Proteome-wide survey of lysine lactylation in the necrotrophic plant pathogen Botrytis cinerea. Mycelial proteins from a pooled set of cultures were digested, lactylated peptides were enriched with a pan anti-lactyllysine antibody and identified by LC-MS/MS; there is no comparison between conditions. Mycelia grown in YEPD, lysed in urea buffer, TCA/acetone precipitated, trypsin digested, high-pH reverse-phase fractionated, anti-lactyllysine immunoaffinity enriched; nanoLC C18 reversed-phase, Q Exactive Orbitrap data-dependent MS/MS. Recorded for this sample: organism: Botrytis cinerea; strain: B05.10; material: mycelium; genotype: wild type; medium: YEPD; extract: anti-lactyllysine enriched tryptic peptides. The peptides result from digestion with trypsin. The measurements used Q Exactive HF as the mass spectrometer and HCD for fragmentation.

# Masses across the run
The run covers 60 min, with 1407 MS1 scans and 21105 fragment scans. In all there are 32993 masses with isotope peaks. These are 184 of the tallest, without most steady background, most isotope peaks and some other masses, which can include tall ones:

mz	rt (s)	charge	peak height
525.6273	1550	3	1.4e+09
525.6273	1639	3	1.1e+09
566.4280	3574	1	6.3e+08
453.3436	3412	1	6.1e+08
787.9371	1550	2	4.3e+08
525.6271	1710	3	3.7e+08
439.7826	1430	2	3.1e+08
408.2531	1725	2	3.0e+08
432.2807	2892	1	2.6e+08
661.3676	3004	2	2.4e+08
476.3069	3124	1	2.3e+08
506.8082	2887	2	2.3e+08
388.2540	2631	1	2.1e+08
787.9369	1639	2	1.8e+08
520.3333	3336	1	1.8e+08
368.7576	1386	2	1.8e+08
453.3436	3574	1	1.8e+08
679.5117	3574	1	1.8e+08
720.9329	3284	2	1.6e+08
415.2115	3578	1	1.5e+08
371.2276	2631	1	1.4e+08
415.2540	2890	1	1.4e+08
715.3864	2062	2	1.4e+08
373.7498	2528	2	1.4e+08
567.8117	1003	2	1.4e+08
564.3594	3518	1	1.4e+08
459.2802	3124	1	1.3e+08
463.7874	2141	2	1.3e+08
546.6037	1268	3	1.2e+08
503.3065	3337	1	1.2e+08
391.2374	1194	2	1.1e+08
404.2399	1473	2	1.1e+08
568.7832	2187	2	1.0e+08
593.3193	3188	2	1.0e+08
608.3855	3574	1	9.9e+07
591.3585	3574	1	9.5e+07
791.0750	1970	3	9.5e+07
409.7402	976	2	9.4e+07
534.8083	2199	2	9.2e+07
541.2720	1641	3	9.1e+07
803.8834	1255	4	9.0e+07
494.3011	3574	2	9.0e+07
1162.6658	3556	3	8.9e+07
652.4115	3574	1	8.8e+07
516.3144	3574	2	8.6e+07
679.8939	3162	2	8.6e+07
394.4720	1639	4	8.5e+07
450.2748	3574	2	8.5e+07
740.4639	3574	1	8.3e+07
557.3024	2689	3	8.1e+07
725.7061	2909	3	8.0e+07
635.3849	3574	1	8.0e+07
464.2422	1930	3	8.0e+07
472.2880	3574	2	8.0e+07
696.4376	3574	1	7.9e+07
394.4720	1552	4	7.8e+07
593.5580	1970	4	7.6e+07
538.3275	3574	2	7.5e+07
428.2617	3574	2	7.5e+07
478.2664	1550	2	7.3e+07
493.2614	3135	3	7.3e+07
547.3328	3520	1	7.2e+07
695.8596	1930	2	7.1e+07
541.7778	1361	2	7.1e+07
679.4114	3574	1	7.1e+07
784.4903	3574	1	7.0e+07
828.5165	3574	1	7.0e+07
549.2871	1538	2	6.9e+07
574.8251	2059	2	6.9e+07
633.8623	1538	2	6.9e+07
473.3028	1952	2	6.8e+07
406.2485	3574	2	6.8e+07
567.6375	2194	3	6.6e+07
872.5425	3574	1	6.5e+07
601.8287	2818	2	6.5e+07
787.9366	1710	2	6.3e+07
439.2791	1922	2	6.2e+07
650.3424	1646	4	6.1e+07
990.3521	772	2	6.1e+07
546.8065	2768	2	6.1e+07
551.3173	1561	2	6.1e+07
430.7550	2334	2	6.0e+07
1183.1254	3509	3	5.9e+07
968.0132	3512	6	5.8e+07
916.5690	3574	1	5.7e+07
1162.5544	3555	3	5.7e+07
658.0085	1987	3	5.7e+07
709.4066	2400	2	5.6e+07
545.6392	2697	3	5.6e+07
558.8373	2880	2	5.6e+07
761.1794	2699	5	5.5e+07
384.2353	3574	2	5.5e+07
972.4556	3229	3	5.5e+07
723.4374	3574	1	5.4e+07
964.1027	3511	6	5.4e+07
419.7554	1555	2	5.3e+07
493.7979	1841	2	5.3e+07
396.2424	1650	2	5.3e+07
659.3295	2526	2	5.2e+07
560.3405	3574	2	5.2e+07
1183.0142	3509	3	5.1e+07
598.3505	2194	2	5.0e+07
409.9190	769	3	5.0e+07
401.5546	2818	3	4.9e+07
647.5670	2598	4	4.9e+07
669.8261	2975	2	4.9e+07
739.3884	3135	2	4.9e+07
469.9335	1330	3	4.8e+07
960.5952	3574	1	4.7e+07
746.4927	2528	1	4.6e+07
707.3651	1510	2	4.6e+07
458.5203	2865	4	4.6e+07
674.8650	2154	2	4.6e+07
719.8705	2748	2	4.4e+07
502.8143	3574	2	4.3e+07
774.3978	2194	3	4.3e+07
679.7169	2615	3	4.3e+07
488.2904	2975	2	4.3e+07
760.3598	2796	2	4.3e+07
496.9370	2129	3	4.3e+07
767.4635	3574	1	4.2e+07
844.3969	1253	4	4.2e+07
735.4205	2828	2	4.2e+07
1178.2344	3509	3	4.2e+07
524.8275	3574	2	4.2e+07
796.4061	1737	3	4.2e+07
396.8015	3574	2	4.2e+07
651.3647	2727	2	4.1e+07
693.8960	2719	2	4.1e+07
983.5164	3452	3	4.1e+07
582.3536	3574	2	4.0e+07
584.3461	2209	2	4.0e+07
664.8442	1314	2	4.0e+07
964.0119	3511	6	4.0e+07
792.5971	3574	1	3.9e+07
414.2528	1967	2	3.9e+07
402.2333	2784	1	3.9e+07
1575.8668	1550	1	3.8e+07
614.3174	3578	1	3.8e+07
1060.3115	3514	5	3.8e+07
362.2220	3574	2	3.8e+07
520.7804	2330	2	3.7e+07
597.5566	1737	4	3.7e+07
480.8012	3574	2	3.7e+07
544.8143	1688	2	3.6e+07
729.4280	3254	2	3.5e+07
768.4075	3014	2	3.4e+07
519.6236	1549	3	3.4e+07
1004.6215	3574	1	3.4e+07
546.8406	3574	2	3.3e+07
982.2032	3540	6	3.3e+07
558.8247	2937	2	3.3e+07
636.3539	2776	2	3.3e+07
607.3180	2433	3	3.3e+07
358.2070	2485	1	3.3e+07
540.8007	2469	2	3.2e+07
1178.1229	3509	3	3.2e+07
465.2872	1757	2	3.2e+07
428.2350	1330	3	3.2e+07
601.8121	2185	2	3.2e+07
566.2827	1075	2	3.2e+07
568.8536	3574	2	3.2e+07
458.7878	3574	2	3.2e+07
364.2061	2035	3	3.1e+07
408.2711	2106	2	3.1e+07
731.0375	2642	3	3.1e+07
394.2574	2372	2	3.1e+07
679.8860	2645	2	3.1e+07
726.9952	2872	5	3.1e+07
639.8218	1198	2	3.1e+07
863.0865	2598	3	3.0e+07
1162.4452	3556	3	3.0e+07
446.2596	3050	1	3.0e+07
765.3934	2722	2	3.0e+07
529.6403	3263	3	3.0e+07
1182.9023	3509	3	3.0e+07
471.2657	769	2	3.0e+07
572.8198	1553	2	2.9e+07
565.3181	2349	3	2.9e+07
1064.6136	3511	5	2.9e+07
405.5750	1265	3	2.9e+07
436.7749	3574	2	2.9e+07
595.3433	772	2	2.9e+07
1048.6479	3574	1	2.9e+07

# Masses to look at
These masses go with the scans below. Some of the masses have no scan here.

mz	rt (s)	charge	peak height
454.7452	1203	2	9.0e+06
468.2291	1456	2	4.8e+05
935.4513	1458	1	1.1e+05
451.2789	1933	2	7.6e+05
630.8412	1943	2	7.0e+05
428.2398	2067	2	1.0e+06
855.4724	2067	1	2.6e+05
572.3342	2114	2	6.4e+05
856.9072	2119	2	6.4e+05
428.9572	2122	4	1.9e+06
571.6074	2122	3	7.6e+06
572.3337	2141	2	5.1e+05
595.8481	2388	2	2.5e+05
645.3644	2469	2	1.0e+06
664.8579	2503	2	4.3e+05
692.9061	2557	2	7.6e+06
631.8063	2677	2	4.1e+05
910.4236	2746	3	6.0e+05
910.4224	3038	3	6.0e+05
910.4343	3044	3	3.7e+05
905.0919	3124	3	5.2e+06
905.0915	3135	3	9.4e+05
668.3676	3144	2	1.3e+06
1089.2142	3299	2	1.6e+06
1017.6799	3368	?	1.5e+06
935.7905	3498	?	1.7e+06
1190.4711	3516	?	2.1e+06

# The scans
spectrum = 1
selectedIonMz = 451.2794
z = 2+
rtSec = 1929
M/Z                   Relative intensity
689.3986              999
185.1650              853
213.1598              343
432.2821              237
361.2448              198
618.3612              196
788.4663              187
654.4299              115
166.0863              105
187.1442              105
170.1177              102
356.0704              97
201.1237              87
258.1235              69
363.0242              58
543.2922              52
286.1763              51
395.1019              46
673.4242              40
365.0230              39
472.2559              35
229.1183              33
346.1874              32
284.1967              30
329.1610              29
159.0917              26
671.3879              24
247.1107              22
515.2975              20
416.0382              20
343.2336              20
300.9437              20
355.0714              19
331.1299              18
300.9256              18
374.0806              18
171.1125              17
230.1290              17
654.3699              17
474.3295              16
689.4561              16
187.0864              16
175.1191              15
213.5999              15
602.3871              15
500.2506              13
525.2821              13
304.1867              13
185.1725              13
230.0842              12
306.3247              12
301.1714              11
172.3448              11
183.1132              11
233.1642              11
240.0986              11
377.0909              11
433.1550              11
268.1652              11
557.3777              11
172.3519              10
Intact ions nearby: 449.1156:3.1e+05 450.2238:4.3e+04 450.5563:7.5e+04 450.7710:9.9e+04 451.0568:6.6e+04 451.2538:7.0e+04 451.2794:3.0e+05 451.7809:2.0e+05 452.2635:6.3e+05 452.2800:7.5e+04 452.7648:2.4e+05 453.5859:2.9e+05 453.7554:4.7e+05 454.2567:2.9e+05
Ion assignments: 361.2448 (y2 +K[hydroxyisobutyryl]K); 432.2821 (y3 +A); 618.3612 (y4 +W); 689.3986 (y5 +A); 788.4663 (y6 +V); 213.1598 (b2 +IV); 284.1967 (b3 +A); 343.2336 (y2-H2O); 301.1714 (y4-NH3++); 185.1650 (a2); 171.1125 (int. VA); 230.1290 (int. AW-CO); 258.1235 (int. AW); 286.1763 (int. AK[hydroxyisobutyryl]); 329.1610 (int. AWA); 472.2559 (int. WAK[hydroxyisobutyryl]); 543.2922 (int. AWAK[hydroxyisobutyryl]); 159.0917 (imm(W))
Peptide: IVAWAK[hydroxyisobutyryl]K
Reliability: probable, 85%
Next best: none in contention

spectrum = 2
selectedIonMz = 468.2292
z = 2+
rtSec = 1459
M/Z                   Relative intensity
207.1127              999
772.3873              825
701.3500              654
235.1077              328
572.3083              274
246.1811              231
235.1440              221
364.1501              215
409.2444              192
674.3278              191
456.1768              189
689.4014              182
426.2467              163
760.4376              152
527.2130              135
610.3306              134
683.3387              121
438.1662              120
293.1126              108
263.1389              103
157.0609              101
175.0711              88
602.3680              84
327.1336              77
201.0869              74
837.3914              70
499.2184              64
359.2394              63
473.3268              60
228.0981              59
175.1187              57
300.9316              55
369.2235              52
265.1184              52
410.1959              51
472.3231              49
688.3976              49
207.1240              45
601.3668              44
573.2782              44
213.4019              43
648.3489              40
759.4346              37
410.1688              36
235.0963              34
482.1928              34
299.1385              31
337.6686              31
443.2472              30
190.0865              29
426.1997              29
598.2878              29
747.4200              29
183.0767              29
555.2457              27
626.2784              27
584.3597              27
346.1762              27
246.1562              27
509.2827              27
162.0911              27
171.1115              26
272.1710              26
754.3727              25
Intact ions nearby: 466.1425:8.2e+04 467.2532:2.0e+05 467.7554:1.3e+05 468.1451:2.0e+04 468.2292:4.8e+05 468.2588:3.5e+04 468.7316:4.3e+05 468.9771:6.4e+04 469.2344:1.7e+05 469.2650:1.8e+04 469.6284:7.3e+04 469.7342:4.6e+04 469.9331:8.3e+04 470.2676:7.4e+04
Ion assignments: 246.1811 (y2 +VK); 409.2444 (y3 +Y); 572.3083 (y4 +Y); 701.3500 (y5 +E); 772.3873 (y6 +A); 235.1077 (b2 +YA); 364.1501 (b3 +E); 527.2130 (b4 +Y); 683.3387 (y5-H2O); 754.3727 (y6-H2O); 207.1127 (a2); 499.2184 (a4); 183.0767 (int. AE-H2O); 201.0869 (int. AE); 235.1440 (int. YV-CO); 263.1389 (int. YV); 265.1184 (int. EY-CO); 293.1126 (int. EY); 299.1385 (int. YY-CO); 327.1336 (int. YY); 426.1997 (int. YYV); 438.1662 (int. EYY-H2O); 456.1768 (int. EYY); 555.2457 (int. EYYV)
Peptide: YAEYYVK
Reliability: probable, 95%
Next best: none in contention
Probable co-eluting peptide: SSASEILAR/2 at m/z 467.25, with 175.0711 (b2); 175.1187 (y1); 246.1562 (y2); 359.2394 (y3); 472.3231 (y4); 601.3668 (y5); 688.3976 (y6); 759.4346 (y7)

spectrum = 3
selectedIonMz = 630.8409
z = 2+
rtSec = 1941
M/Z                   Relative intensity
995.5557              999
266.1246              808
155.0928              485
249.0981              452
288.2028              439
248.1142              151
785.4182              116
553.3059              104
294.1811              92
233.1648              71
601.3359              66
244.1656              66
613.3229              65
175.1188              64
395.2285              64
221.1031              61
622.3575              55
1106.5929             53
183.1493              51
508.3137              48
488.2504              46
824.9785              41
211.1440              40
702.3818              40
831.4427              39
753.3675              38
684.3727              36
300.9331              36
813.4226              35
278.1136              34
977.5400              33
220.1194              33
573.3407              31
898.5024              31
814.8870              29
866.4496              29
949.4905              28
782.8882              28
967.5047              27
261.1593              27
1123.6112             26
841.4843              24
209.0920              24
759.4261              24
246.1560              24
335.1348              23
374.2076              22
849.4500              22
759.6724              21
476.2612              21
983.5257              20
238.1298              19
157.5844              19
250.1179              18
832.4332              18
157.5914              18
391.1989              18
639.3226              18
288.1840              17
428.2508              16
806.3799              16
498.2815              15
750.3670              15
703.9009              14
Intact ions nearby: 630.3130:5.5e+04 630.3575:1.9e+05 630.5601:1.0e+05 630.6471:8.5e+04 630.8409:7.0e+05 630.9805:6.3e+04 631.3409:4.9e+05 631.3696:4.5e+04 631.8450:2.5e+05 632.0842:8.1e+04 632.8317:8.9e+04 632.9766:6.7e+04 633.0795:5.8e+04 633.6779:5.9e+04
Ion assignments: 294.1811 (y2 +FK); 395.2285 (y3 +T); 508.3137 (y4 +L); 622.3575 (y5 +N); 785.4182 (y6 +Y); 898.5024 (y7 +I); 995.5557 (y8 +P); 498.2815 (y8++); 1123.6112 (y9 +Q); 266.1246 (b2 +HQ); 476.2612 (b4 +PI); 639.3226 (b5 +Y); 753.3675 (b6 +N); 866.4496 (b7 +L); 967.5047 (b8 +T); 977.5400 (y8-H2O); 1106.5929 (y9-NH3); 553.3059 (y9-H2O++); 248.1142 (b2-H2O); 249.0981 (b2-NH3); 949.4905 (b8-H2O); 238.1298 (a2); 183.1493 (int. PI-CO); 211.1440 (int. PI); 250.1179 (int. YN-CO); 278.1136 (int. YN); 374.2076 (int. PIY); 391.1989 (int. IYN); 488.2504 (int. PIYN); 601.3359 (int. PIYNL); 702.3818 (int. PIYNLT)
Peptide: HQPIYNLTFK
Reliability: secure, 99%
Next best: none in contention

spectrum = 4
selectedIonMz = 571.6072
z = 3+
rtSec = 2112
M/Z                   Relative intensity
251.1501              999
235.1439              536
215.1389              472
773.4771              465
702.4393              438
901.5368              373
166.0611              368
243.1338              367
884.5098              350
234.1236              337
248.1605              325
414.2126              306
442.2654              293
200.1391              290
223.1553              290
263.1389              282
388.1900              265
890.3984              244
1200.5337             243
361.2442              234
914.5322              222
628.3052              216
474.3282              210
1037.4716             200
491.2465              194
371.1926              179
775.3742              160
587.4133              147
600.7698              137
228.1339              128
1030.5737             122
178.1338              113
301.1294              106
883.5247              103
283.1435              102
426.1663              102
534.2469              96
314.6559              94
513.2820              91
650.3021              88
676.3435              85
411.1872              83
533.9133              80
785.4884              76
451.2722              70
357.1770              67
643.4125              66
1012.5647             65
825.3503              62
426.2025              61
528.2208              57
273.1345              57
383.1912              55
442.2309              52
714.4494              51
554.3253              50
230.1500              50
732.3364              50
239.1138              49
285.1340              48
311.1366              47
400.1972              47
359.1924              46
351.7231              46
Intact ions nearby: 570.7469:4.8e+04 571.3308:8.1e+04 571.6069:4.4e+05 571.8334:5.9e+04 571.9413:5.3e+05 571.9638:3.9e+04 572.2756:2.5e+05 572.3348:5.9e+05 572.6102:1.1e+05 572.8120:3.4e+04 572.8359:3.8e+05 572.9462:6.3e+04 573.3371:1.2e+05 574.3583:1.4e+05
Ion assignments: 248.1605 (y2 +TK); 491.2465 (y4 +NE); 628.3052 (y5 +H); 314.6559 (y5++); 775.3742 (y6 +F); 388.1900 (y6++); 890.3984 (y7 +D); 1037.4716 (y8 +F); 1200.5337 (y9 +Y); 600.7698 (y9++); 650.3021 (y10++ +V); 533.9133 (y12+++ +HY); 251.1501 (b2 +LH); 414.2126 (b3 +Y); 513.2820 (b4 +V); 676.3435 (b5 +Y); 230.1500 (y2-H2O); 359.1924 (y3-H2O); 223.1553 (a2); 400.1972 (int. HYV); 426.1663 (int. YFD); 426.2025 (int. YVY); 528.2208 (int. FHNE); 534.2469 (y12+++ isotope)
Peptide: LHYVYFDFHNETK
Reliability: secure, 99%
Next best: none in contention

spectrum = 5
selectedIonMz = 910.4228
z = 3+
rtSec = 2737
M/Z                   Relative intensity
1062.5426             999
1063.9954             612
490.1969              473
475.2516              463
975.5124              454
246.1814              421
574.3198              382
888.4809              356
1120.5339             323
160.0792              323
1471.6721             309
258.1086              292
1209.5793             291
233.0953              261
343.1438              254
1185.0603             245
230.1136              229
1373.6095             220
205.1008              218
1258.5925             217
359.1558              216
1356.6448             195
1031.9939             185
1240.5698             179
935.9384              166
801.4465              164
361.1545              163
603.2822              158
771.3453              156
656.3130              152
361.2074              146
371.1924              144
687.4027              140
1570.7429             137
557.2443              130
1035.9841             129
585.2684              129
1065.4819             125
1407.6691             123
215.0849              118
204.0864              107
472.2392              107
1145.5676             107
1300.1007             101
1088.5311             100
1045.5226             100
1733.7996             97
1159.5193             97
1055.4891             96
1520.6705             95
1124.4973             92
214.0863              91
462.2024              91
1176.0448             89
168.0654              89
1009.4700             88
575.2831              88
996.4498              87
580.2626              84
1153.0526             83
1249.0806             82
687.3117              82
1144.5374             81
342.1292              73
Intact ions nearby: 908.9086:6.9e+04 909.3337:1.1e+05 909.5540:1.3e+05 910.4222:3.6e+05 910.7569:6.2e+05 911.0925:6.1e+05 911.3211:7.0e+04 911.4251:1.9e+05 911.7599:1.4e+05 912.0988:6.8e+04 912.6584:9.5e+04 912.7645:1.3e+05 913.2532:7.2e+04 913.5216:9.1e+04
Ion assignments: 246.1814 (y2 +VK); 361.2074 (y3 +D); 475.2516 (y4 +N); 574.3198 (y5 +V); 687.4027 (y6 +L); 801.4465 (y7 +N); 888.4809 (y8 +S); 975.5124 (y9 +S); 1062.5426 (y10 +S); 1209.5793 (y11 +M[Oxidation]); 1356.6448 (y12 +F); 1471.6721 (y13 +D); 1570.7429 (y14 +V); 1733.7996 (y15 +Y); 935.9384 (y16++ +H); 1063.9954 (y19++ +GAQ); 1120.5339 (y20++ +L); 1185.0603 (y21++ +E); 1249.0806 (y22++ +Q); 233.0953 (b2 +MT); 361.1545 (b3 +Q); 490.1969 (b4 +E); 603.2822 (b5 +L); 996.4498 (b9); 1159.5193 (b10 +Y); 580.2626 (b10++); 1258.5925 (b11 +V); 1373.6095 (b12 +D); 687.3117 (b12++); 1520.6705 (b13 +F); 1045.5226 (y10-NH3); 1407.6691 (y13-CH4SO); 1031.9939 (y19-CH4SO++); 1055.4891 (y19-NH3++); 1088.5311 (y20-CH4SO++); 1153.0526 (y21-CH4SO++); 215.0849 (b2-H2O); 343.1438 (b3-H2O); 585.2684 (b5-H2O); 1240.5698 (b11-H2O); 205.1008 (a2); 462.2024 (a4); 575.2831 (a5); 230.1136 (int. TQ); 258.1086 (int. QE); 359.1558 (int. TQE); 371.1924 (int. QEL); 472.2392 (int. TQEL)
Peptide: MTQELGAQHYVDFM[Oxidation]SSSNLVNDVK
Reliability: secure, 99%
Next best: none in contention

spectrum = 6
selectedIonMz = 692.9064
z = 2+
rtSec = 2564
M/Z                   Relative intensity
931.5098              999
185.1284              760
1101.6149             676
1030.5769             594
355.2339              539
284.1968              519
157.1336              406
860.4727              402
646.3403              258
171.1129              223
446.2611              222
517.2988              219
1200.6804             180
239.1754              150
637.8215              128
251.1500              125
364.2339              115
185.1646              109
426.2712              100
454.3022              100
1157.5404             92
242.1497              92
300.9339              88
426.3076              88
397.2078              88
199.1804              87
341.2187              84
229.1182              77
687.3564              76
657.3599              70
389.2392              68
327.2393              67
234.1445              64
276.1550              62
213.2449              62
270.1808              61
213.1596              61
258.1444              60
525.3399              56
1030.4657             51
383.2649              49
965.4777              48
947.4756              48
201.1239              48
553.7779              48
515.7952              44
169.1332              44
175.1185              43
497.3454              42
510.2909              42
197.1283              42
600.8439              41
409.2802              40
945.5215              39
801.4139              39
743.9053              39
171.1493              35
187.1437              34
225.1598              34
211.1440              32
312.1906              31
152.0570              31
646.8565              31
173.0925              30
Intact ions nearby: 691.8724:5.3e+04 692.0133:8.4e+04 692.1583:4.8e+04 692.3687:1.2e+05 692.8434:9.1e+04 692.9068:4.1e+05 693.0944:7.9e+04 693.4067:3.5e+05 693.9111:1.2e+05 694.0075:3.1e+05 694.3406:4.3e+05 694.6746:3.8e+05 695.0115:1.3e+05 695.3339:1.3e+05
Ion assignments: 276.1550 (y2 +EK); 389.2392 (y3 +L); 446.2611 (y4 +G); 517.2988 (y5 +A); 646.3403 (y6 +E); 860.4727 (y7 +K[hydroxyisobutyryl]); 931.5098 (y8 +A); 1030.5769 (y9 +V); 515.7952 (y9++); 1101.6149 (y10 +A); 1200.6804 (y11 +V); 600.8439 (y11++); 185.1284 (b2 +AL); 284.1968 (b3 +V); 355.2339 (b4 +A); 454.3022 (b5 +V); 525.3399 (b6 +A); 258.1444 (y2-H2O); 157.1336 (a2); 327.2393 (a4); 426.3076 (a5); 497.3454 (a6); 171.1129 (int. VA); 185.1646 (int. LV-CO); 213.1596 (int. LV); 242.1497 (int. AVA); 270.1808 (int. VAV); 341.2187 (int. VAVA); 383.2649 (int. LVAV)
Peptide: ALVAVAK[hydroxyisobutyryl]EAGLEK
Reliability: probable, 90%
Next best: none in contention

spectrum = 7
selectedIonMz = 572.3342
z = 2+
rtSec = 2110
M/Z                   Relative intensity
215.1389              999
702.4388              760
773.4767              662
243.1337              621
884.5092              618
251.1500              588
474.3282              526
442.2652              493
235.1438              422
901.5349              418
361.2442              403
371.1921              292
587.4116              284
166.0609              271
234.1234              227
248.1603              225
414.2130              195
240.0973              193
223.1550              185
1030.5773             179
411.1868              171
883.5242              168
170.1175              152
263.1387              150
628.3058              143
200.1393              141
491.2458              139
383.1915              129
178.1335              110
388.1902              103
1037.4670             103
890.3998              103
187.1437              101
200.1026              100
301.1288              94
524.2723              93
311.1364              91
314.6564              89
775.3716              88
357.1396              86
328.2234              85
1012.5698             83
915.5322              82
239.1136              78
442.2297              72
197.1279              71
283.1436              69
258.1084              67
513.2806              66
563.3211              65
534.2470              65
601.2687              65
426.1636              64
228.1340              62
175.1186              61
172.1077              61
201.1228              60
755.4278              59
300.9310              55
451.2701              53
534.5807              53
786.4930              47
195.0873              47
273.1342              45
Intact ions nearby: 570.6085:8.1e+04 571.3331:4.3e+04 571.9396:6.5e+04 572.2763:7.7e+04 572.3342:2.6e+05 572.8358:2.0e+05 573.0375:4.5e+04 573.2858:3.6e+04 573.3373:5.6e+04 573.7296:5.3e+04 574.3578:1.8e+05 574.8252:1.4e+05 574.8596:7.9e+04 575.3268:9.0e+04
Ion assignments: 361.2442 (y2 +K[hydroxyisobutyryl]K); 474.3282 (y3 +L); 587.4116 (y4 +L); 702.4388 (y5 +D); 773.4767 (y6 +A); 901.5349 (y7 +Q); 451.2701 (y7++); 1030.5773 (y8 +E); 243.1337 (b2 +LE); 371.1921 (b3 +Q); 442.2297 (b4 +A); 883.5242 (y7-H2O); 884.5092 (y7-NH3); 442.2652 (y7-H2O++); 1012.5698 (y8-H2O); 215.1389 (a2); 172.1077 (int. QA-CO); 200.1026 (int. QA); 240.0973 (int. EQ-H2O); 258.1084 (int. EQ); 328.2234 (int. LK[hydroxyisobutyryl])
Peptide: LEQADLLK[hydroxyisobutyryl]K
Reliability: probable, 85%
Next best: none in contention

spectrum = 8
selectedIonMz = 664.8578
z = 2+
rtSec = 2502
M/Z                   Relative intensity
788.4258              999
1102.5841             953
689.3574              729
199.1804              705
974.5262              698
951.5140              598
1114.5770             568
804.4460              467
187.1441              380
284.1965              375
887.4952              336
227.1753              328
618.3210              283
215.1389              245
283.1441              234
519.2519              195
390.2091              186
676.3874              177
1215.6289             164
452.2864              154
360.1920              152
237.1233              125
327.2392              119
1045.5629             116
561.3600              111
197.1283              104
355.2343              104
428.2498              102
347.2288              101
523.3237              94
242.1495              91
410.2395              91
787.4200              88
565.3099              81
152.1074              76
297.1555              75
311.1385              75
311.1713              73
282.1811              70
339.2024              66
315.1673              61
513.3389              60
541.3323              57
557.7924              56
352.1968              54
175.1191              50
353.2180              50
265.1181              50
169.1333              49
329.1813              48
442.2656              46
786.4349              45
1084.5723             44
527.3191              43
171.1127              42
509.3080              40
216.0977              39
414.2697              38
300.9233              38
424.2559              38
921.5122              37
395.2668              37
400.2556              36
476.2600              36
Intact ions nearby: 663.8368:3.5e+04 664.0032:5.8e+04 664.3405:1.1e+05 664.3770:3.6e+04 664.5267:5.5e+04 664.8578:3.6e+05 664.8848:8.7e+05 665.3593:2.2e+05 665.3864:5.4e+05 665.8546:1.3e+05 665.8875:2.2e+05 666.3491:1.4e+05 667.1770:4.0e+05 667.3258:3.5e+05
Ion assignments: 347.2288 (y3 +SLK); 561.3600 (y4 +K[hydroxyisobutyryl]); 676.3874 (y5 +D); 804.4460 (y6 +Q); 951.5140 (y7 +F); 476.2600 (y7++); 1114.5770 (y8 +Y); 557.7924 (y8++); 1215.6289 (y9 +T); 215.1389 (b2 +LT); 786.4349 (y6-H2O); 787.4200 (y6-NH3); 197.1283 (b2-H2O); 360.1920 (b3-H2O); 187.1441 (a2)
Peptide: LTYFQDK[hydroxyisobutyryl]SLK
Reliability: favoured, 80%
Next best: LTYFQDKSLK[hydroxyisobutyryl], outside chance, 10%

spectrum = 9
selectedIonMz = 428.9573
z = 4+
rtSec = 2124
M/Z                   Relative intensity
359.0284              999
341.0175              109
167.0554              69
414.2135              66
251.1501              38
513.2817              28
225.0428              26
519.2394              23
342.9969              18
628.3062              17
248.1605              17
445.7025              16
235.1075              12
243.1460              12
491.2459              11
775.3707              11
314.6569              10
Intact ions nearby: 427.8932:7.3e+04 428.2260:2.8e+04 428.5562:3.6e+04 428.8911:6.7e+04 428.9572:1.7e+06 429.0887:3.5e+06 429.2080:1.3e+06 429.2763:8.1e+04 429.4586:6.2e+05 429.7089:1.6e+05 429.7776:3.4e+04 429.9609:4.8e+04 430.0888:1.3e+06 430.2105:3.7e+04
Same neutral mass as scan 4, at another charge and at about the same time. Shared peaks include that scan's b2, b3, b4, y2, y4, y5, y5++ and y6.
Ion assignments: 248.1605 (y2 +TK); 491.2459 (y4 +NE); 628.3062 (y5 +H); 314.6569 (y5++); 775.3707 (y6 +F); 445.7025 (y7++ +D); 519.2394 (y8++ +F); 251.1501 (b2 +LH); 414.2135 (b3 +Y); 513.2817 (b4 +V)
Peptide: LHYVYFDFHNETK
Reliability: secure, 99%
Next best: none in contention

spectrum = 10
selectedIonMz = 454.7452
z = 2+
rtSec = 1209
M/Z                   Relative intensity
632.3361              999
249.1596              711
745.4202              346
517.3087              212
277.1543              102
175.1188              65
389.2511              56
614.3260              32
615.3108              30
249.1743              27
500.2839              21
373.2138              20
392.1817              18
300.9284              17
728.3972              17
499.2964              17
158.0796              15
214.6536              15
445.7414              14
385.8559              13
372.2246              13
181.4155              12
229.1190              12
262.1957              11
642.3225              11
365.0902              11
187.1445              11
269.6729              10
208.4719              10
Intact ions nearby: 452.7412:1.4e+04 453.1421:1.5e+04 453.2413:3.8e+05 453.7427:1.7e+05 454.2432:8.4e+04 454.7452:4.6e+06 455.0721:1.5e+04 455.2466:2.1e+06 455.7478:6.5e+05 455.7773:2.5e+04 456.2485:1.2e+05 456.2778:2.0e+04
Ion assignments: 175.1188 (y1 +R); 389.2511 (y2 +K[hydroxyisobutyryl]); 517.3087 (y4 +AG); 632.3361 (y5 +D); 277.1543 (b2 +LY); 392.1817 (b3 +D); 372.2246 (y2-NH3); 499.2964 (y4-H2O); 500.2839 (y4-NH3); 614.3260 (y5-H2O); 615.3108 (y5-NH3); 249.1596 (a2); 445.7414 (prec-H2O++)
Peptide: LYDAGK[hydroxyisobutyryl]R
Reliability: uncertain, 50%
Next best: YLDAGK[hydroxyisobutyryl]R, outside chance, 35%

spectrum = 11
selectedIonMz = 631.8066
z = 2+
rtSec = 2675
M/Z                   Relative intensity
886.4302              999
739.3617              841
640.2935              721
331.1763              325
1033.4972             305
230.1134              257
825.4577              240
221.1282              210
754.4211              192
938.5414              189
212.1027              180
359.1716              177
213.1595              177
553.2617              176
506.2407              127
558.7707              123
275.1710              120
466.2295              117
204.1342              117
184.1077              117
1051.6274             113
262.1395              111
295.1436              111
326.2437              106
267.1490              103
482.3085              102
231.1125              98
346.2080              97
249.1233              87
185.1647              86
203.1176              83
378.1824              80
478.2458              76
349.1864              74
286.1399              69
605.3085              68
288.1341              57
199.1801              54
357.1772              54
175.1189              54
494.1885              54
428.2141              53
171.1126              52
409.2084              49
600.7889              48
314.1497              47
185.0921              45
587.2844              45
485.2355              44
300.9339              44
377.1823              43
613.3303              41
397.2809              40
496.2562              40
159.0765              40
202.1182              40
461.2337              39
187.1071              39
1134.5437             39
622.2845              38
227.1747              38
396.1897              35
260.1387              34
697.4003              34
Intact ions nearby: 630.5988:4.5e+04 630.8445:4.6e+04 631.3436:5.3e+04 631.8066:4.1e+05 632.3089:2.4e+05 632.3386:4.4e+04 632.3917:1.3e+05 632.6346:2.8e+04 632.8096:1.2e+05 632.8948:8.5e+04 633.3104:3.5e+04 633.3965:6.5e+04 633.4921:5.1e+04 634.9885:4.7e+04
Ion assignments: 262.1395 (y2 +DK); 409.2084 (y3 +F); 466.2295 (y4 +G); 553.2617 (y5 +S); 640.2935 (y6 +S); 739.3617 (y7 +V); 886.4302 (y8 +F); 1033.4972 (y9 +F); 1134.5437 (y10 +T); 230.1134 (b3 +AGT); 377.1823 (b4 +F); 622.2845 (y6-H2O); 558.7707 (y10-H2O++); 587.2844 (y11-H2O++); 212.1027 (b3-H2O); 359.1716 (b4-H2O); 506.2407 (b5-H2O); 605.3085 (b6-H2O); 202.1182 (a3); 349.1864 (a4); 159.0765 (int. GT); 187.1071 (int. VS); 221.1282 (int. TF-CO); 231.1125 (int. TF-H2O); 249.1233 (int. TF); 267.1490 (int. FF-CO); 295.1436 (int. FF); 378.1824 (int. TFF-H2O); 396.1897 (int. TFF)
Peptide: AGTFFVSSGFDK
Reliability: secure, 99%
Next best: none in contention

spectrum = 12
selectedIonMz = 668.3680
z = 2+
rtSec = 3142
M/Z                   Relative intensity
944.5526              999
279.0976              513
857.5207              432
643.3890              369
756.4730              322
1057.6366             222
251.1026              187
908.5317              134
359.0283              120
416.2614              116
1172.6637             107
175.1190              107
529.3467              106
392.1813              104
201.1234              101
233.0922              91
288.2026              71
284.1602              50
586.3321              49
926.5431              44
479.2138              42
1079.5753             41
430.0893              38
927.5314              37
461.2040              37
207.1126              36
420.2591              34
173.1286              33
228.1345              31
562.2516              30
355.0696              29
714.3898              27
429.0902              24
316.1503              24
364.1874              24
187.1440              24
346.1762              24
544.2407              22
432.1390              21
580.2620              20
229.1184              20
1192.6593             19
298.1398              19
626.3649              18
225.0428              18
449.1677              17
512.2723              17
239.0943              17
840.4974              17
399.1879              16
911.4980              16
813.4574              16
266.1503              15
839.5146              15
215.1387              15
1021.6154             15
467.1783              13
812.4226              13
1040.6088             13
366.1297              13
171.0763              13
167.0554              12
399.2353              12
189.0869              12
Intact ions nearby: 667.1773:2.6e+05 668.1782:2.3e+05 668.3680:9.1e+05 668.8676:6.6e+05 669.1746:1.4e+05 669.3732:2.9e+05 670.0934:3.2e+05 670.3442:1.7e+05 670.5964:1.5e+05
Ion assignments: 175.1190 (y1 +R); 288.2026 (y2 +I); 416.2614 (y3 +Q); 529.3467 (y4 +L); 643.3890 (y5 +N); 756.4730 (y6 +L); 857.5207 (y7 +T); 944.5526 (y8 +S); 1057.6366 (y9 +I); 1172.6637 (y10 +D); 279.0976 (b2 +YD); 392.1813 (b3 +I); 479.2138 (b4 +S); 580.2620 (b5 +T); 399.2353 (y3-NH3); 626.3649 (y5-NH3); 839.5146 (y7-H2O); 840.4974 (y7-NH3); 420.2591 (y7-H2O++); 926.5431 (y8-H2O); 927.5314 (y8-NH3); 1040.6088 (y9-NH3); 461.2040 (b4-H2O); 562.2516 (b5-H2O); 251.1026 (a2); 364.1874 (a3); 171.0763 (int. ST-H2O); 173.1286 (int. IS-CO); 187.1440 (int. TL-CO); 189.0869 (int. ST); 201.1234 (int. IS); 215.1387 (int. TL); 228.1345 (int. LN); 229.1184 (int. DI); 298.1398 (int. DIS-H2O); 316.1503 (int. DIS)
Peptide: YDISTLNLQIR
Reliability: secure, 99%
Next best: none in contention

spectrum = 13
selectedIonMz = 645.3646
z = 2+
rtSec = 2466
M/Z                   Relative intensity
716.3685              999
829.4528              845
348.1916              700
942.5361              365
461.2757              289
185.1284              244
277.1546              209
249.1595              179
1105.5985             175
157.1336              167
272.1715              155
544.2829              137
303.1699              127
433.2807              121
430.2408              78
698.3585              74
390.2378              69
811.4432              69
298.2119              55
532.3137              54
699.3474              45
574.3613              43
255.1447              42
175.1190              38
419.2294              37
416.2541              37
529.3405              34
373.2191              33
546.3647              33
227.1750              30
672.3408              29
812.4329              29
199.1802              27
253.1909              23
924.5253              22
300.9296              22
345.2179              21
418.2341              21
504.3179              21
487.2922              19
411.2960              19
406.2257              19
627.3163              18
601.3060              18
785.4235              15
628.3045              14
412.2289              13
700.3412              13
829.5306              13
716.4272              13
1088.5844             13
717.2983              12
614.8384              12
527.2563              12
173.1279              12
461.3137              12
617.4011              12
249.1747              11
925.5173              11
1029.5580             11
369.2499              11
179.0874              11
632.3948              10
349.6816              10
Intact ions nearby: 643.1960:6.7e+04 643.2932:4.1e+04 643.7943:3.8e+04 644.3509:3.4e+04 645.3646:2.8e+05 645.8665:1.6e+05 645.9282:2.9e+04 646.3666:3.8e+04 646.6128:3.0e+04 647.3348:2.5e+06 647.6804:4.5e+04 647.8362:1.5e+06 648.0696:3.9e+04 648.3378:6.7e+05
Ion assignments: 175.1190 (y1 +R); 272.1715 (y2 +P); 373.2191 (y3 +T); 430.2408 (y4 +G); 544.2829 (y5 +N); 716.3685 (y7 +AT); 829.4528 (y8 +I); 942.5361 (y9 +L); 1105.5985 (y10 +Y); 185.1284 (b2 +AL); 348.1916 (b3 +Y); 461.2757 (b4 +L); 574.3613 (b5 +I); 255.1447 (y2-NH3); 412.2289 (y4-H2O); 527.2563 (y5-NH3); 627.3163 (y6-H2O); 628.3045 (y6-NH3); 698.3585 (y7-H2O); 699.3474 (y7-NH3); 349.6816 (y7-H2O++); 811.4432 (y8-H2O); 812.4329 (y8-NH3); 406.2257 (y8-H2O++); 924.5253 (y9-H2O); 925.5173 (y9-NH3); 157.1336 (a2); 433.2807 (a4); 546.3647 (a5); 199.1802 (int. LI-CO); 227.1750 (int. LI); 249.1595 (int. LY-CO); 277.1546 (int. LY); 298.2119 (int. LIA); 390.2378 (int. LYL)
Peptide: ALYLIATNGTPR
Reliability: secure, 99%
Next best: none in contention

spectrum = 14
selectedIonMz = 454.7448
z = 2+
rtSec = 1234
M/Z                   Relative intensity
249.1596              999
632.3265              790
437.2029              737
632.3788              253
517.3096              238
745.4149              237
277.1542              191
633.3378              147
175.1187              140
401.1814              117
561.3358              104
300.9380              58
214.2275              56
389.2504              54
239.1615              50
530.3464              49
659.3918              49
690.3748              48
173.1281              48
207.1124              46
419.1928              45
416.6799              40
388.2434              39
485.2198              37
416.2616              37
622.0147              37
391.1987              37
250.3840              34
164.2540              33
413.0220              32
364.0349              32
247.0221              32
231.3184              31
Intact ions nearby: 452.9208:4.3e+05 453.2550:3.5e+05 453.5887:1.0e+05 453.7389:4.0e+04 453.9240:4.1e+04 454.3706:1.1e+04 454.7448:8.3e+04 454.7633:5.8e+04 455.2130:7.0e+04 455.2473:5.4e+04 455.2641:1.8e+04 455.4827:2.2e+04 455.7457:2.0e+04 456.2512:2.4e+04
Ion assignments: 175.1187 (y1 +R); 389.2504 (y3 +LT); 745.4149 (y6 +LQD); 277.1542 (b2 +YL); 249.1596 (a2)
Peptide: YLQDLTR
Reliability: uncertain, 50%
Next best: LYDAGK[hydroxyisobutyryl]R, outside chance, 10%

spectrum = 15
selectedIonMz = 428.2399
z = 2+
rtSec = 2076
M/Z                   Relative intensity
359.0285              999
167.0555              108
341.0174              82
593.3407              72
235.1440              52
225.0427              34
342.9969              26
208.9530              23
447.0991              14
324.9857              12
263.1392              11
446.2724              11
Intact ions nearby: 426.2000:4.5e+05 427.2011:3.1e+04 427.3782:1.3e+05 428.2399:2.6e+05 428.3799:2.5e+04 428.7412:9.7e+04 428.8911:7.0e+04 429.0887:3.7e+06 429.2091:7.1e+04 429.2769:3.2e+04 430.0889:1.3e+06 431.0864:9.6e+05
Ion assignments: 446.2724 (y4); 593.3407 (y5 +F); 263.1392 (b2 +YV); 235.1440 (a2)
Peptide: YVFITGR
Reliability: probable, 90%
Next best: none in contention

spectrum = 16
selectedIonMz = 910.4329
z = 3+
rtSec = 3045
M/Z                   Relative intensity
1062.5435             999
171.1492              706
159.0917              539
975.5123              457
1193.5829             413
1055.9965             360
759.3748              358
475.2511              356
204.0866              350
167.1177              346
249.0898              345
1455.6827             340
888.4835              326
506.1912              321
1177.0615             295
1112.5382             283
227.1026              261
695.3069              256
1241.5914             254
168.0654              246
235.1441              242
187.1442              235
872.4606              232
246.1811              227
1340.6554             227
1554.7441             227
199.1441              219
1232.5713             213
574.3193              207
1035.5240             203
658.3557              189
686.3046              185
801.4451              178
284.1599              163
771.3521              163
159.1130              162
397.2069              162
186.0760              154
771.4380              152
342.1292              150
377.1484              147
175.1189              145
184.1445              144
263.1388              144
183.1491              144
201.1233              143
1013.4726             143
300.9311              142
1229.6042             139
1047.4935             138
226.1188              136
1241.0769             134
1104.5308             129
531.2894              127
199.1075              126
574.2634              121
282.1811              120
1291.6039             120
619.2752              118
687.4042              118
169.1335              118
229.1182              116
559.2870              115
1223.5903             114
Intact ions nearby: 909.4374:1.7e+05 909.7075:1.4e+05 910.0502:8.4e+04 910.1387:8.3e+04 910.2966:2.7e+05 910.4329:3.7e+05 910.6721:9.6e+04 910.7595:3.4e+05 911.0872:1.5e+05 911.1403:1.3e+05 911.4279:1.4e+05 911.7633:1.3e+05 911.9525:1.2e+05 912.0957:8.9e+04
Same precursor as scan 5, but 5 min later. A modification may sit on another residue here, which would move the fragments between the two sites. Recurring here: that scan's y2, y4, y5, y6, y7, y8, y9 and y10.
Ion assignments: 246.1811 (y2 +VK); 475.2511 (y4 +ND); 574.3193 (y5 +V); 687.4042 (y6 +L); 801.4451 (y7 +N); 888.4835 (y8 +S); 975.5123 (y9 +S); 1062.5435 (y10 +S); 1193.5829 (y11 +M); 1340.6554 (y12 +F); 1455.6827 (y13 +D); 1554.7441 (y14 +V); 1055.9965 (y19++); 1112.5382 (y20++ +L); 1177.0615 (y21++ +E); 1291.6039 (y23++ +TQ); 249.0898 (b2 +M[Oxidation]T); 377.1484 (b3 +Q); 506.1912 (b4 +E); 619.2752 (b5 +L); 695.3069 (b12++); 1232.5713 (y22-NH3++); 686.3046 (b12-H2O++); 235.1441 (int. YV-CO); 263.1388 (int. YV)
Peptide: M[Oxidation]TQELGAQHYVDFMSSSNLVNDVK
Reliability: probable, 90%
Next best: none in contention

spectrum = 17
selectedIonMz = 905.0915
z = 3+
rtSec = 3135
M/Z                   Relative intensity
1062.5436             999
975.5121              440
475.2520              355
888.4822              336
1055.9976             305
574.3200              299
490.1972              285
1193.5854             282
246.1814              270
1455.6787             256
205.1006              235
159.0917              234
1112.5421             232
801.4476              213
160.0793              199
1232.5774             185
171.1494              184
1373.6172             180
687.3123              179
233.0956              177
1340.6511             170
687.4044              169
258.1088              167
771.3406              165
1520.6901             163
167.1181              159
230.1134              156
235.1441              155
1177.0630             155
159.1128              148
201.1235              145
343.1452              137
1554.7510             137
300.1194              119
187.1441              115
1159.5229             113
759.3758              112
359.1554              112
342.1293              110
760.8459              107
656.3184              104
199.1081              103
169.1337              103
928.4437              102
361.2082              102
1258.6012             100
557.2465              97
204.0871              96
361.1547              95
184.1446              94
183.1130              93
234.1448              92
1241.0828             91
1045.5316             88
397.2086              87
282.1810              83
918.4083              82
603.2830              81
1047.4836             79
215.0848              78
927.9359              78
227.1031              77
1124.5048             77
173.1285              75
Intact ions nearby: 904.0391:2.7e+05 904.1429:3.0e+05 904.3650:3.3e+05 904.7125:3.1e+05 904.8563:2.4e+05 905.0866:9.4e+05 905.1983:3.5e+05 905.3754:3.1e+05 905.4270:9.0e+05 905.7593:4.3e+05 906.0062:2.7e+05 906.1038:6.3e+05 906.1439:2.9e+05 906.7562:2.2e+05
Against scan 5, this peptide measures about 15.99 Da lighter. Shared peaks include scan 5's y3, y4, y5, y6, y7, y8, y9 and y10. Shifted by that mass, divided by the ion's charge: scan 5's y11 to 1193.5854, y12 to 1340.6511, y13 to 1455.6787, y14 to 1554.7510, y16++ to 927.9359.
Ion assignments: 246.1814 (y2 +VK); 361.2082 (y3 +D); 475.2520 (y4 +N); 574.3200 (y5 +V); 687.4044 (y6 +L); 801.4476 (y7 +N); 888.4822 (y8 +S); 975.5121 (y9 +S); 1062.5436 (y10 +S); 1193.5854 (y11 +M); 1340.6511 (y12 +F); 1455.6787 (y13 +D); 1554.7510 (y14 +V); 927.9359 (y16++ +HY); 1055.9976 (y19++ +GAQ); 1112.5421 (y20++ +L); 1177.0630 (y21++ +E); 1241.0828 (y22++ +Q); 233.0956 (b2 +MT); 361.1547 (b3 +Q); 490.1972 (b4 +E); 603.2830 (b5 +L); 1159.5229 (b10); 1258.6012 (b11 +V); 1373.6172 (b12 +D); 687.3123 (b12++); 1520.6901 (b13 +F); 760.8459 (b13++); 1047.4836 (y19-NH3++); 1232.5774 (y22-NH3++); 215.0848 (b2-H2O); 343.1452 (b3-H2O); 205.1006 (a2); 230.1134 (int. TQ); 258.1088 (int. QE); 359.1554 (int. TQE); 928.4437 (y16++ isotope)
Peptide: MTQELGAQHYVDFMSSSNLVNDVK
Reliability: secure, 99%
Next best: none in contention

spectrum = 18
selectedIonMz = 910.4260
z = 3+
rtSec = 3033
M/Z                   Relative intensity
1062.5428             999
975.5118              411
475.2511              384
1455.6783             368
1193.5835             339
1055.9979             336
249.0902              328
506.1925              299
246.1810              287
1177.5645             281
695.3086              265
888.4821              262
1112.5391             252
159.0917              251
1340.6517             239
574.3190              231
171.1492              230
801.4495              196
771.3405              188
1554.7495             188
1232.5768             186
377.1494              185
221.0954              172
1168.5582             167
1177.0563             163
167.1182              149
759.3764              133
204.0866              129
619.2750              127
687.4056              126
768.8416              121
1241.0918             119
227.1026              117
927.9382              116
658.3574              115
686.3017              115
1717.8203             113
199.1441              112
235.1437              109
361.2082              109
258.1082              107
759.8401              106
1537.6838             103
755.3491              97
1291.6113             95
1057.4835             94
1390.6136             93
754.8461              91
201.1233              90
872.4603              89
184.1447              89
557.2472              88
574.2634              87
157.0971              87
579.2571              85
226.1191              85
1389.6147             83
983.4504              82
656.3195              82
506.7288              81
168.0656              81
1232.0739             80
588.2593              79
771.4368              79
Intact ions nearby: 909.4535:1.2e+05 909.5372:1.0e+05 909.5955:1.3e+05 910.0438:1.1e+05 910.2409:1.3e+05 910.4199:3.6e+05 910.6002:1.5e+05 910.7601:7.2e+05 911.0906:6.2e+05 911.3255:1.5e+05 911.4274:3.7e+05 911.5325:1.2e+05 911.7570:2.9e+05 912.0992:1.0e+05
Same precursor as scan 5, but 5 min later. A modification may sit on another residue here, which would move the fragments between the two sites. The peaks in common include that scan's y3, y4, y5, y6, y7, y8, y9 and y10.
Ion assignments: 246.1810 (y2 +VK); 361.2082 (y3 +D); 475.2511 (y4 +N); 574.3190 (y5 +V); 687.4056 (y6 +L); 801.4495 (y7 +N); 888.4821 (y8 +S); 975.5118 (y9 +S); 1062.5428 (y10 +S); 1193.5835 (y11 +M); 1340.6517 (y12 +F); 1455.6783 (y13 +D); 1554.7495 (y14 +V); 1717.8203 (y15 +Y); 927.9382 (y16++ +H); 1055.9979 (y19++ +GAQ); 1112.5391 (y20++ +L); 1177.0563 (y21++ +E); 1241.0918 (y22++ +Q); 1291.6113 (y23++ +T); 249.0902 (b2 +M[Oxidation]T); 377.1494 (b3 +Q); 506.1925 (b4 +E); 619.2750 (b5 +L); 506.7288 (b9++); 588.2593 (b10++ +Y); 1389.6147 (b12 +VD); 695.3086 (b12++); 768.8416 (b13++ +F); 983.4504 (y17-NH3++); 1232.0739 (y22-H2O++); 1232.5768 (y22-NH3++); 579.2571 (b10-H2O++); 686.3017 (b12-H2O++); 759.8401 (b13-H2O++); 221.0954 (a2); 258.1082 (int. QE); 1177.5645 (y21++ isotope); 1390.6136 (b12 isotope)
Peptide: M[Oxidation]TQELGAQHYVDFMSSSNLVNDVK
Reliability: secure, 99%
Next best: none in contention

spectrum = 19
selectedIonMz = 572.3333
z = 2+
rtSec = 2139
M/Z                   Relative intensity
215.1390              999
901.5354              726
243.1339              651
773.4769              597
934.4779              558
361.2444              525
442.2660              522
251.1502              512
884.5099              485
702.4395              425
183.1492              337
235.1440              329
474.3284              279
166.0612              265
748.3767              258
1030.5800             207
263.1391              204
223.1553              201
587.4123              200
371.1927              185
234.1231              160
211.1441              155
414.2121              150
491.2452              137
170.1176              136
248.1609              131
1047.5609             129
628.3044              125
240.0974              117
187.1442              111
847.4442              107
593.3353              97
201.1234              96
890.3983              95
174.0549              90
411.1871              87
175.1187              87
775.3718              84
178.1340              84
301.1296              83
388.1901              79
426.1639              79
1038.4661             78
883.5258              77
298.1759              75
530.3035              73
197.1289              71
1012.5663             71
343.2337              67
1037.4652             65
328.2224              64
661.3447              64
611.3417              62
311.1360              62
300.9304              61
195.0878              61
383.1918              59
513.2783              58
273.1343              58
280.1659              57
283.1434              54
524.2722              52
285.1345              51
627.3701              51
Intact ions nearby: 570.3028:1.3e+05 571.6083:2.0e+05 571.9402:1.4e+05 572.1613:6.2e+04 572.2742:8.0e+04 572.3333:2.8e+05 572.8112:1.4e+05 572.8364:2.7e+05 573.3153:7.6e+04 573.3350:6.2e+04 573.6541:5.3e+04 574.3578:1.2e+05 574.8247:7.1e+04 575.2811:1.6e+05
The same precursor as scan 7 and at about the same time. Shared peaks include scan 7's b3, y2, y3, y4, y5, y6, y7 and y8.
Ion assignments: 361.2444 (y2 +K[hydroxyisobutyryl]K); 474.3284 (y3 +L); 587.4123 (y4 +L); 702.4395 (y5 +D); 773.4769 (y6 +A); 901.5354 (y7 +Q); 1030.5800 (y8 +E); 243.1339 (b2 +LE); 371.1927 (b3 +Q); 343.2337 (y2-H2O); 883.5258 (y7-H2O); 884.5099 (y7-NH3); 442.2660 (y7-H2O++); 1012.5663 (y8-H2O); 215.1390 (a2); 328.2224 (int. LK[hydroxyisobutyryl])
Peptide: LEQADLLK[hydroxyisobutyryl]K
Reliability: probable, 90%
Next best: none in contention

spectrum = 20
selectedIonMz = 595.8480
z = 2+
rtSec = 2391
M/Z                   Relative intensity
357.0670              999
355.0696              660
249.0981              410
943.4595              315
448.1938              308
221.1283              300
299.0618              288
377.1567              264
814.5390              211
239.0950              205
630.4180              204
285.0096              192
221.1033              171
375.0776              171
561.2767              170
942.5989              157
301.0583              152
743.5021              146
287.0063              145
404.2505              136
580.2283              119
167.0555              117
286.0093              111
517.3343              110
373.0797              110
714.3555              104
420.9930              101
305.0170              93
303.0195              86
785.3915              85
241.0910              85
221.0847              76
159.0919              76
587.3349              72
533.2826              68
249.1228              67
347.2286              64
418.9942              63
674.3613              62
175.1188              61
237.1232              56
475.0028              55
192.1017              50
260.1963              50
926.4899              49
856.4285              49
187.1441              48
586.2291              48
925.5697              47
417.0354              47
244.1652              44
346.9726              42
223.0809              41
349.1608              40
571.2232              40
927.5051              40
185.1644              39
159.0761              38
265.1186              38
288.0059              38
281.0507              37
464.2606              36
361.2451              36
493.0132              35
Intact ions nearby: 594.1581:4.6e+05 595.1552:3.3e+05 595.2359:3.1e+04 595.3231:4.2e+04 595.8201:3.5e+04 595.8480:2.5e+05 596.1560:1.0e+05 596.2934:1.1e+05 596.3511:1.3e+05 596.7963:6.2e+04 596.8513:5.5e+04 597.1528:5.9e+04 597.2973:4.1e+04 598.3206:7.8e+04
Ion assignments: 260.1963 (y2 +LK); 347.2286 (y3 +S); 404.2505 (y4 +G); 517.3343 (y5 +I); 630.4180 (y6 +I); 743.5021 (y7 +I); 814.5390 (y8 +A); 942.5989 (y9 +Q); 249.0981 (b2 +[Gln->pyro-Glu]-QH); 377.1567 (b3 +Q); 448.1938 (b4 +A); 561.2767 (b5 +I); 674.3613 (b6 +I); 925.5697 (y9-NH3); 221.1033 (a2); 349.1608 (a3); 533.2826 (a5); 587.3349 (prec-NH3++)
Peptide: [Gln->pyro-Glu]-QHQAIIIGSLK
Reliability: secure, 99%
Next best: none in contention

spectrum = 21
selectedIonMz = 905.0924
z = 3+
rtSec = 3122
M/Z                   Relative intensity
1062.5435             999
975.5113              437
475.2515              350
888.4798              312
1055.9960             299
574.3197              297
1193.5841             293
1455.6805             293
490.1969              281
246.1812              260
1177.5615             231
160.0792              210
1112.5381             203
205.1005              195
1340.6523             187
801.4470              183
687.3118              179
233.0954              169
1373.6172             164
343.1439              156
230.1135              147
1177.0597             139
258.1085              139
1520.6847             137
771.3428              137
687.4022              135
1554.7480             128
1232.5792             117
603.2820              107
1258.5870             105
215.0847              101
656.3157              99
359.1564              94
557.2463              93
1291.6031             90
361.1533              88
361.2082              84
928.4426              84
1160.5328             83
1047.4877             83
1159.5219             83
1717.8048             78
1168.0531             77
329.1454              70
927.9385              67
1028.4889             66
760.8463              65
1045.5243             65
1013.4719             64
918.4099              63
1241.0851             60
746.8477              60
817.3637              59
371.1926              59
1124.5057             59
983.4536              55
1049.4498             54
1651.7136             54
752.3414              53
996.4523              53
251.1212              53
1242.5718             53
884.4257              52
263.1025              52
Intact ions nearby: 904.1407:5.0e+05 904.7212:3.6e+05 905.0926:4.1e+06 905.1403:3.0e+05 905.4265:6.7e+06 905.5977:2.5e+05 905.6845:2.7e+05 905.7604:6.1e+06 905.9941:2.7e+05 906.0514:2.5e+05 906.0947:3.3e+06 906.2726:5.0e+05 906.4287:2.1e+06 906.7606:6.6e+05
The same precursor as scan 17 and at about the same time. Shared peaks include scan 17's y12, y13, y14, y16++, y19++, y20++, y21++ and y22++.
Ion assignments: 246.1812 (y2 +VK); 361.2082 (y3 +D); 475.2515 (y4 +N); 574.3197 (y5 +V); 687.4022 (y6 +L); 801.4470 (y7 +N); 888.4798 (y8 +S); 975.5113 (y9 +S); 1062.5435 (y10 +S); 1193.5841 (y11 +M); 1340.6523 (y12 +F); 1455.6805 (y13 +D); 1554.7480 (y14 +V); 1717.8048 (y15 +Y); 927.9385 (y16++ +H); 1055.9960 (y19++ +GAQ); 1112.5381 (y20++ +L); 1177.0597 (y21++ +E); 1241.0851 (y22++ +Q); 1291.6031 (y23++ +T); 233.0954 (b2 +MT); 361.1533 (b3 +Q); 490.1969 (b4 +E); 603.2820 (b5 +L); 996.4523 (b9); 1159.5219 (b10 +Y); 1258.5870 (b11 +V); 1373.6172 (b12 +D); 687.3118 (b12++); 1520.6847 (b13 +F); 760.8463 (b13++); 1651.7136 (b14 +M); 1045.5243 (y10-NH3); 983.4536 (y17-NH3++); 1047.4877 (y19-NH3++); 1168.0531 (y21-H2O++); 1232.5792 (y22-NH3++); 215.0847 (b2-H2O); 343.1439 (b3-H2O); 817.3637 (b14-H2O++); 205.1005 (a2); 230.1135 (int. TQ); 258.1085 (int. QE); 263.1025 (int. DF); 329.1454 (int. VND); 359.1564 (int. TQE); 371.1926 (int. QEL); 928.4426 (y16++ isotope); 1160.5328 (b10 isotope); 1177.5615 (y21++ isotope)
Peptide: MTQELGAQHYVDFMSSSNLVNDVK
Reliability: secure, 99%
Next best: none in contention

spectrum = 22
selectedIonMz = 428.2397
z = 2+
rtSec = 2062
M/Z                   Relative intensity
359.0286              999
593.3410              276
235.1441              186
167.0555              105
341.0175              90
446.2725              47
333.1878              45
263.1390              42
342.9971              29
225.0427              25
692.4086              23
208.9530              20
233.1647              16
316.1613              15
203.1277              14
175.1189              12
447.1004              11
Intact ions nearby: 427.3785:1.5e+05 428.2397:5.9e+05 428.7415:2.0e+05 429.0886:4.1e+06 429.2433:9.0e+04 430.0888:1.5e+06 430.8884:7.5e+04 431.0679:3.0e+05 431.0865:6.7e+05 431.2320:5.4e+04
The same precursor as scan 15 and at about the same time. Shared peaks include scan 15's b2, y4 and y5.
Ion assignments: 175.1189 (y1 +R); 333.1878 (y3 +TG); 446.2725 (y4 +I); 593.3410 (y5 +F); 692.4086 (y6 +V); 263.1390 (b2 +YV); 316.1613 (y3-NH3); 235.1441 (a2)
Peptide: YVFITGR
Reliability: secure, 99%
Next best: none in contention

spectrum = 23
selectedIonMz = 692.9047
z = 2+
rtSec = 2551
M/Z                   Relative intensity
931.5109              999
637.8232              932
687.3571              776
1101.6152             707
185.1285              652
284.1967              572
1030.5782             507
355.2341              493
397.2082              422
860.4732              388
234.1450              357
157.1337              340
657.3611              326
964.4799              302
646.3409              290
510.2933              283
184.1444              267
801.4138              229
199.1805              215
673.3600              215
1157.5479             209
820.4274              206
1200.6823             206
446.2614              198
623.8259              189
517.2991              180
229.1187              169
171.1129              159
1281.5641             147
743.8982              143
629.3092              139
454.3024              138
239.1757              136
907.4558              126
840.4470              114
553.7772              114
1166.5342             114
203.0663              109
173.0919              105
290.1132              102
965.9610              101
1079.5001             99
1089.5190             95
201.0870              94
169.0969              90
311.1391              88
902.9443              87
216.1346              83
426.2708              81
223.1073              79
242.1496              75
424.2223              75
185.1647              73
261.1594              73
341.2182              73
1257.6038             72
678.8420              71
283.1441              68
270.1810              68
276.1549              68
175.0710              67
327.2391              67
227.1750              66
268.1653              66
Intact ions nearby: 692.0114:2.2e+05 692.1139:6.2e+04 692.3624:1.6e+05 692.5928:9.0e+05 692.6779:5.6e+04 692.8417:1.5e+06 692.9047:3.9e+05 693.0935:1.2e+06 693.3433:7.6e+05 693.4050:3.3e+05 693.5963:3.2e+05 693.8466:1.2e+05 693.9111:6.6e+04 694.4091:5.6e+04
Same precursor as scan 6 and at about the same time. The peaks in common include that scan's y4, y5, y6, y7, y8, y9, y10 and y11.
Ion assignments: 276.1549 (y2 +EK); 446.2614 (y4 +GL); 517.2991 (y5 +A); 646.3409 (y6 +E); 860.4732 (y7 +K[hydroxyisobutyryl]); 931.5109 (y8 +A); 1030.5782 (y9 +V); 1101.6152 (y10 +A); 1200.6823 (y11 +V); 185.1285 (b2 +AL); 284.1967 (b3 +V); 355.2341 (b4 +A); 454.3024 (b5 +V); 629.3092 (y6-NH3); 157.1337 (a2); 327.2391 (a4); 171.1129 (int. VA); 173.0919 (int. EA-CO); 201.0870 (int. EA); 242.1496 (int. AVA); 270.1810 (int. VAV); 341.2182 (int. VAVA)
Peptide: ALVAVAK[hydroxyisobutyryl]EAGLEK
Reliability: probable, 90%
Next best: none in contention

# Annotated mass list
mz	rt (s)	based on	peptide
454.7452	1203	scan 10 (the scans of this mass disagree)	LYDAGK[hydroxyisobutyryl]R (uncertain)
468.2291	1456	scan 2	YAEYYVK
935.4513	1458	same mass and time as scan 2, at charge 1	YAEYYVK
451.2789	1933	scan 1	IVAWAK[hydroxyisobutyryl]K
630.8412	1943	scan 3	HQPIYNLTFK
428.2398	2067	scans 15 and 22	YVFITGR
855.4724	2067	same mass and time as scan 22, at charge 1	YVFITGR
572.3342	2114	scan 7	LEQADLLK[hydroxyisobutyryl]K
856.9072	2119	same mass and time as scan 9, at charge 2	LHYVYFDFHNETK
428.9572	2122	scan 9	LHYVYFDFHNETK
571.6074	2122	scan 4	LHYVYFDFHNETK
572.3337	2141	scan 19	LEQADLLK[hydroxyisobutyryl]K
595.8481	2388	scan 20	[Gln->pyro-Glu]-QHQAIIIGSLK
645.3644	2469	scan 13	ALYLIATNGTPR
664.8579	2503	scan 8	LTYFQDK[hydroxyisobutyryl]SLK (site uncertain)
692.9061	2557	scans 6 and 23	ALVAVAK[hydroxyisobutyryl]EAGLEK
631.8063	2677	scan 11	AGTFFVSSGFDK
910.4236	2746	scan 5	MTQELGAQHYVDFM[Oxidation]SSSNLVNDVK
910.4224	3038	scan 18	M[Oxidation]TQELGAQHYVDFMSSSNLVNDVK
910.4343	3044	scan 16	M[Oxidation]TQELGAQHYVDFMSSSNLVNDVK
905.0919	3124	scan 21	MTQELGAQHYVDFMSSSNLVNDVK
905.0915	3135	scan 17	MTQELGAQHYVDFMSSSNLVNDVK
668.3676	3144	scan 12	YDISTLNLQIR
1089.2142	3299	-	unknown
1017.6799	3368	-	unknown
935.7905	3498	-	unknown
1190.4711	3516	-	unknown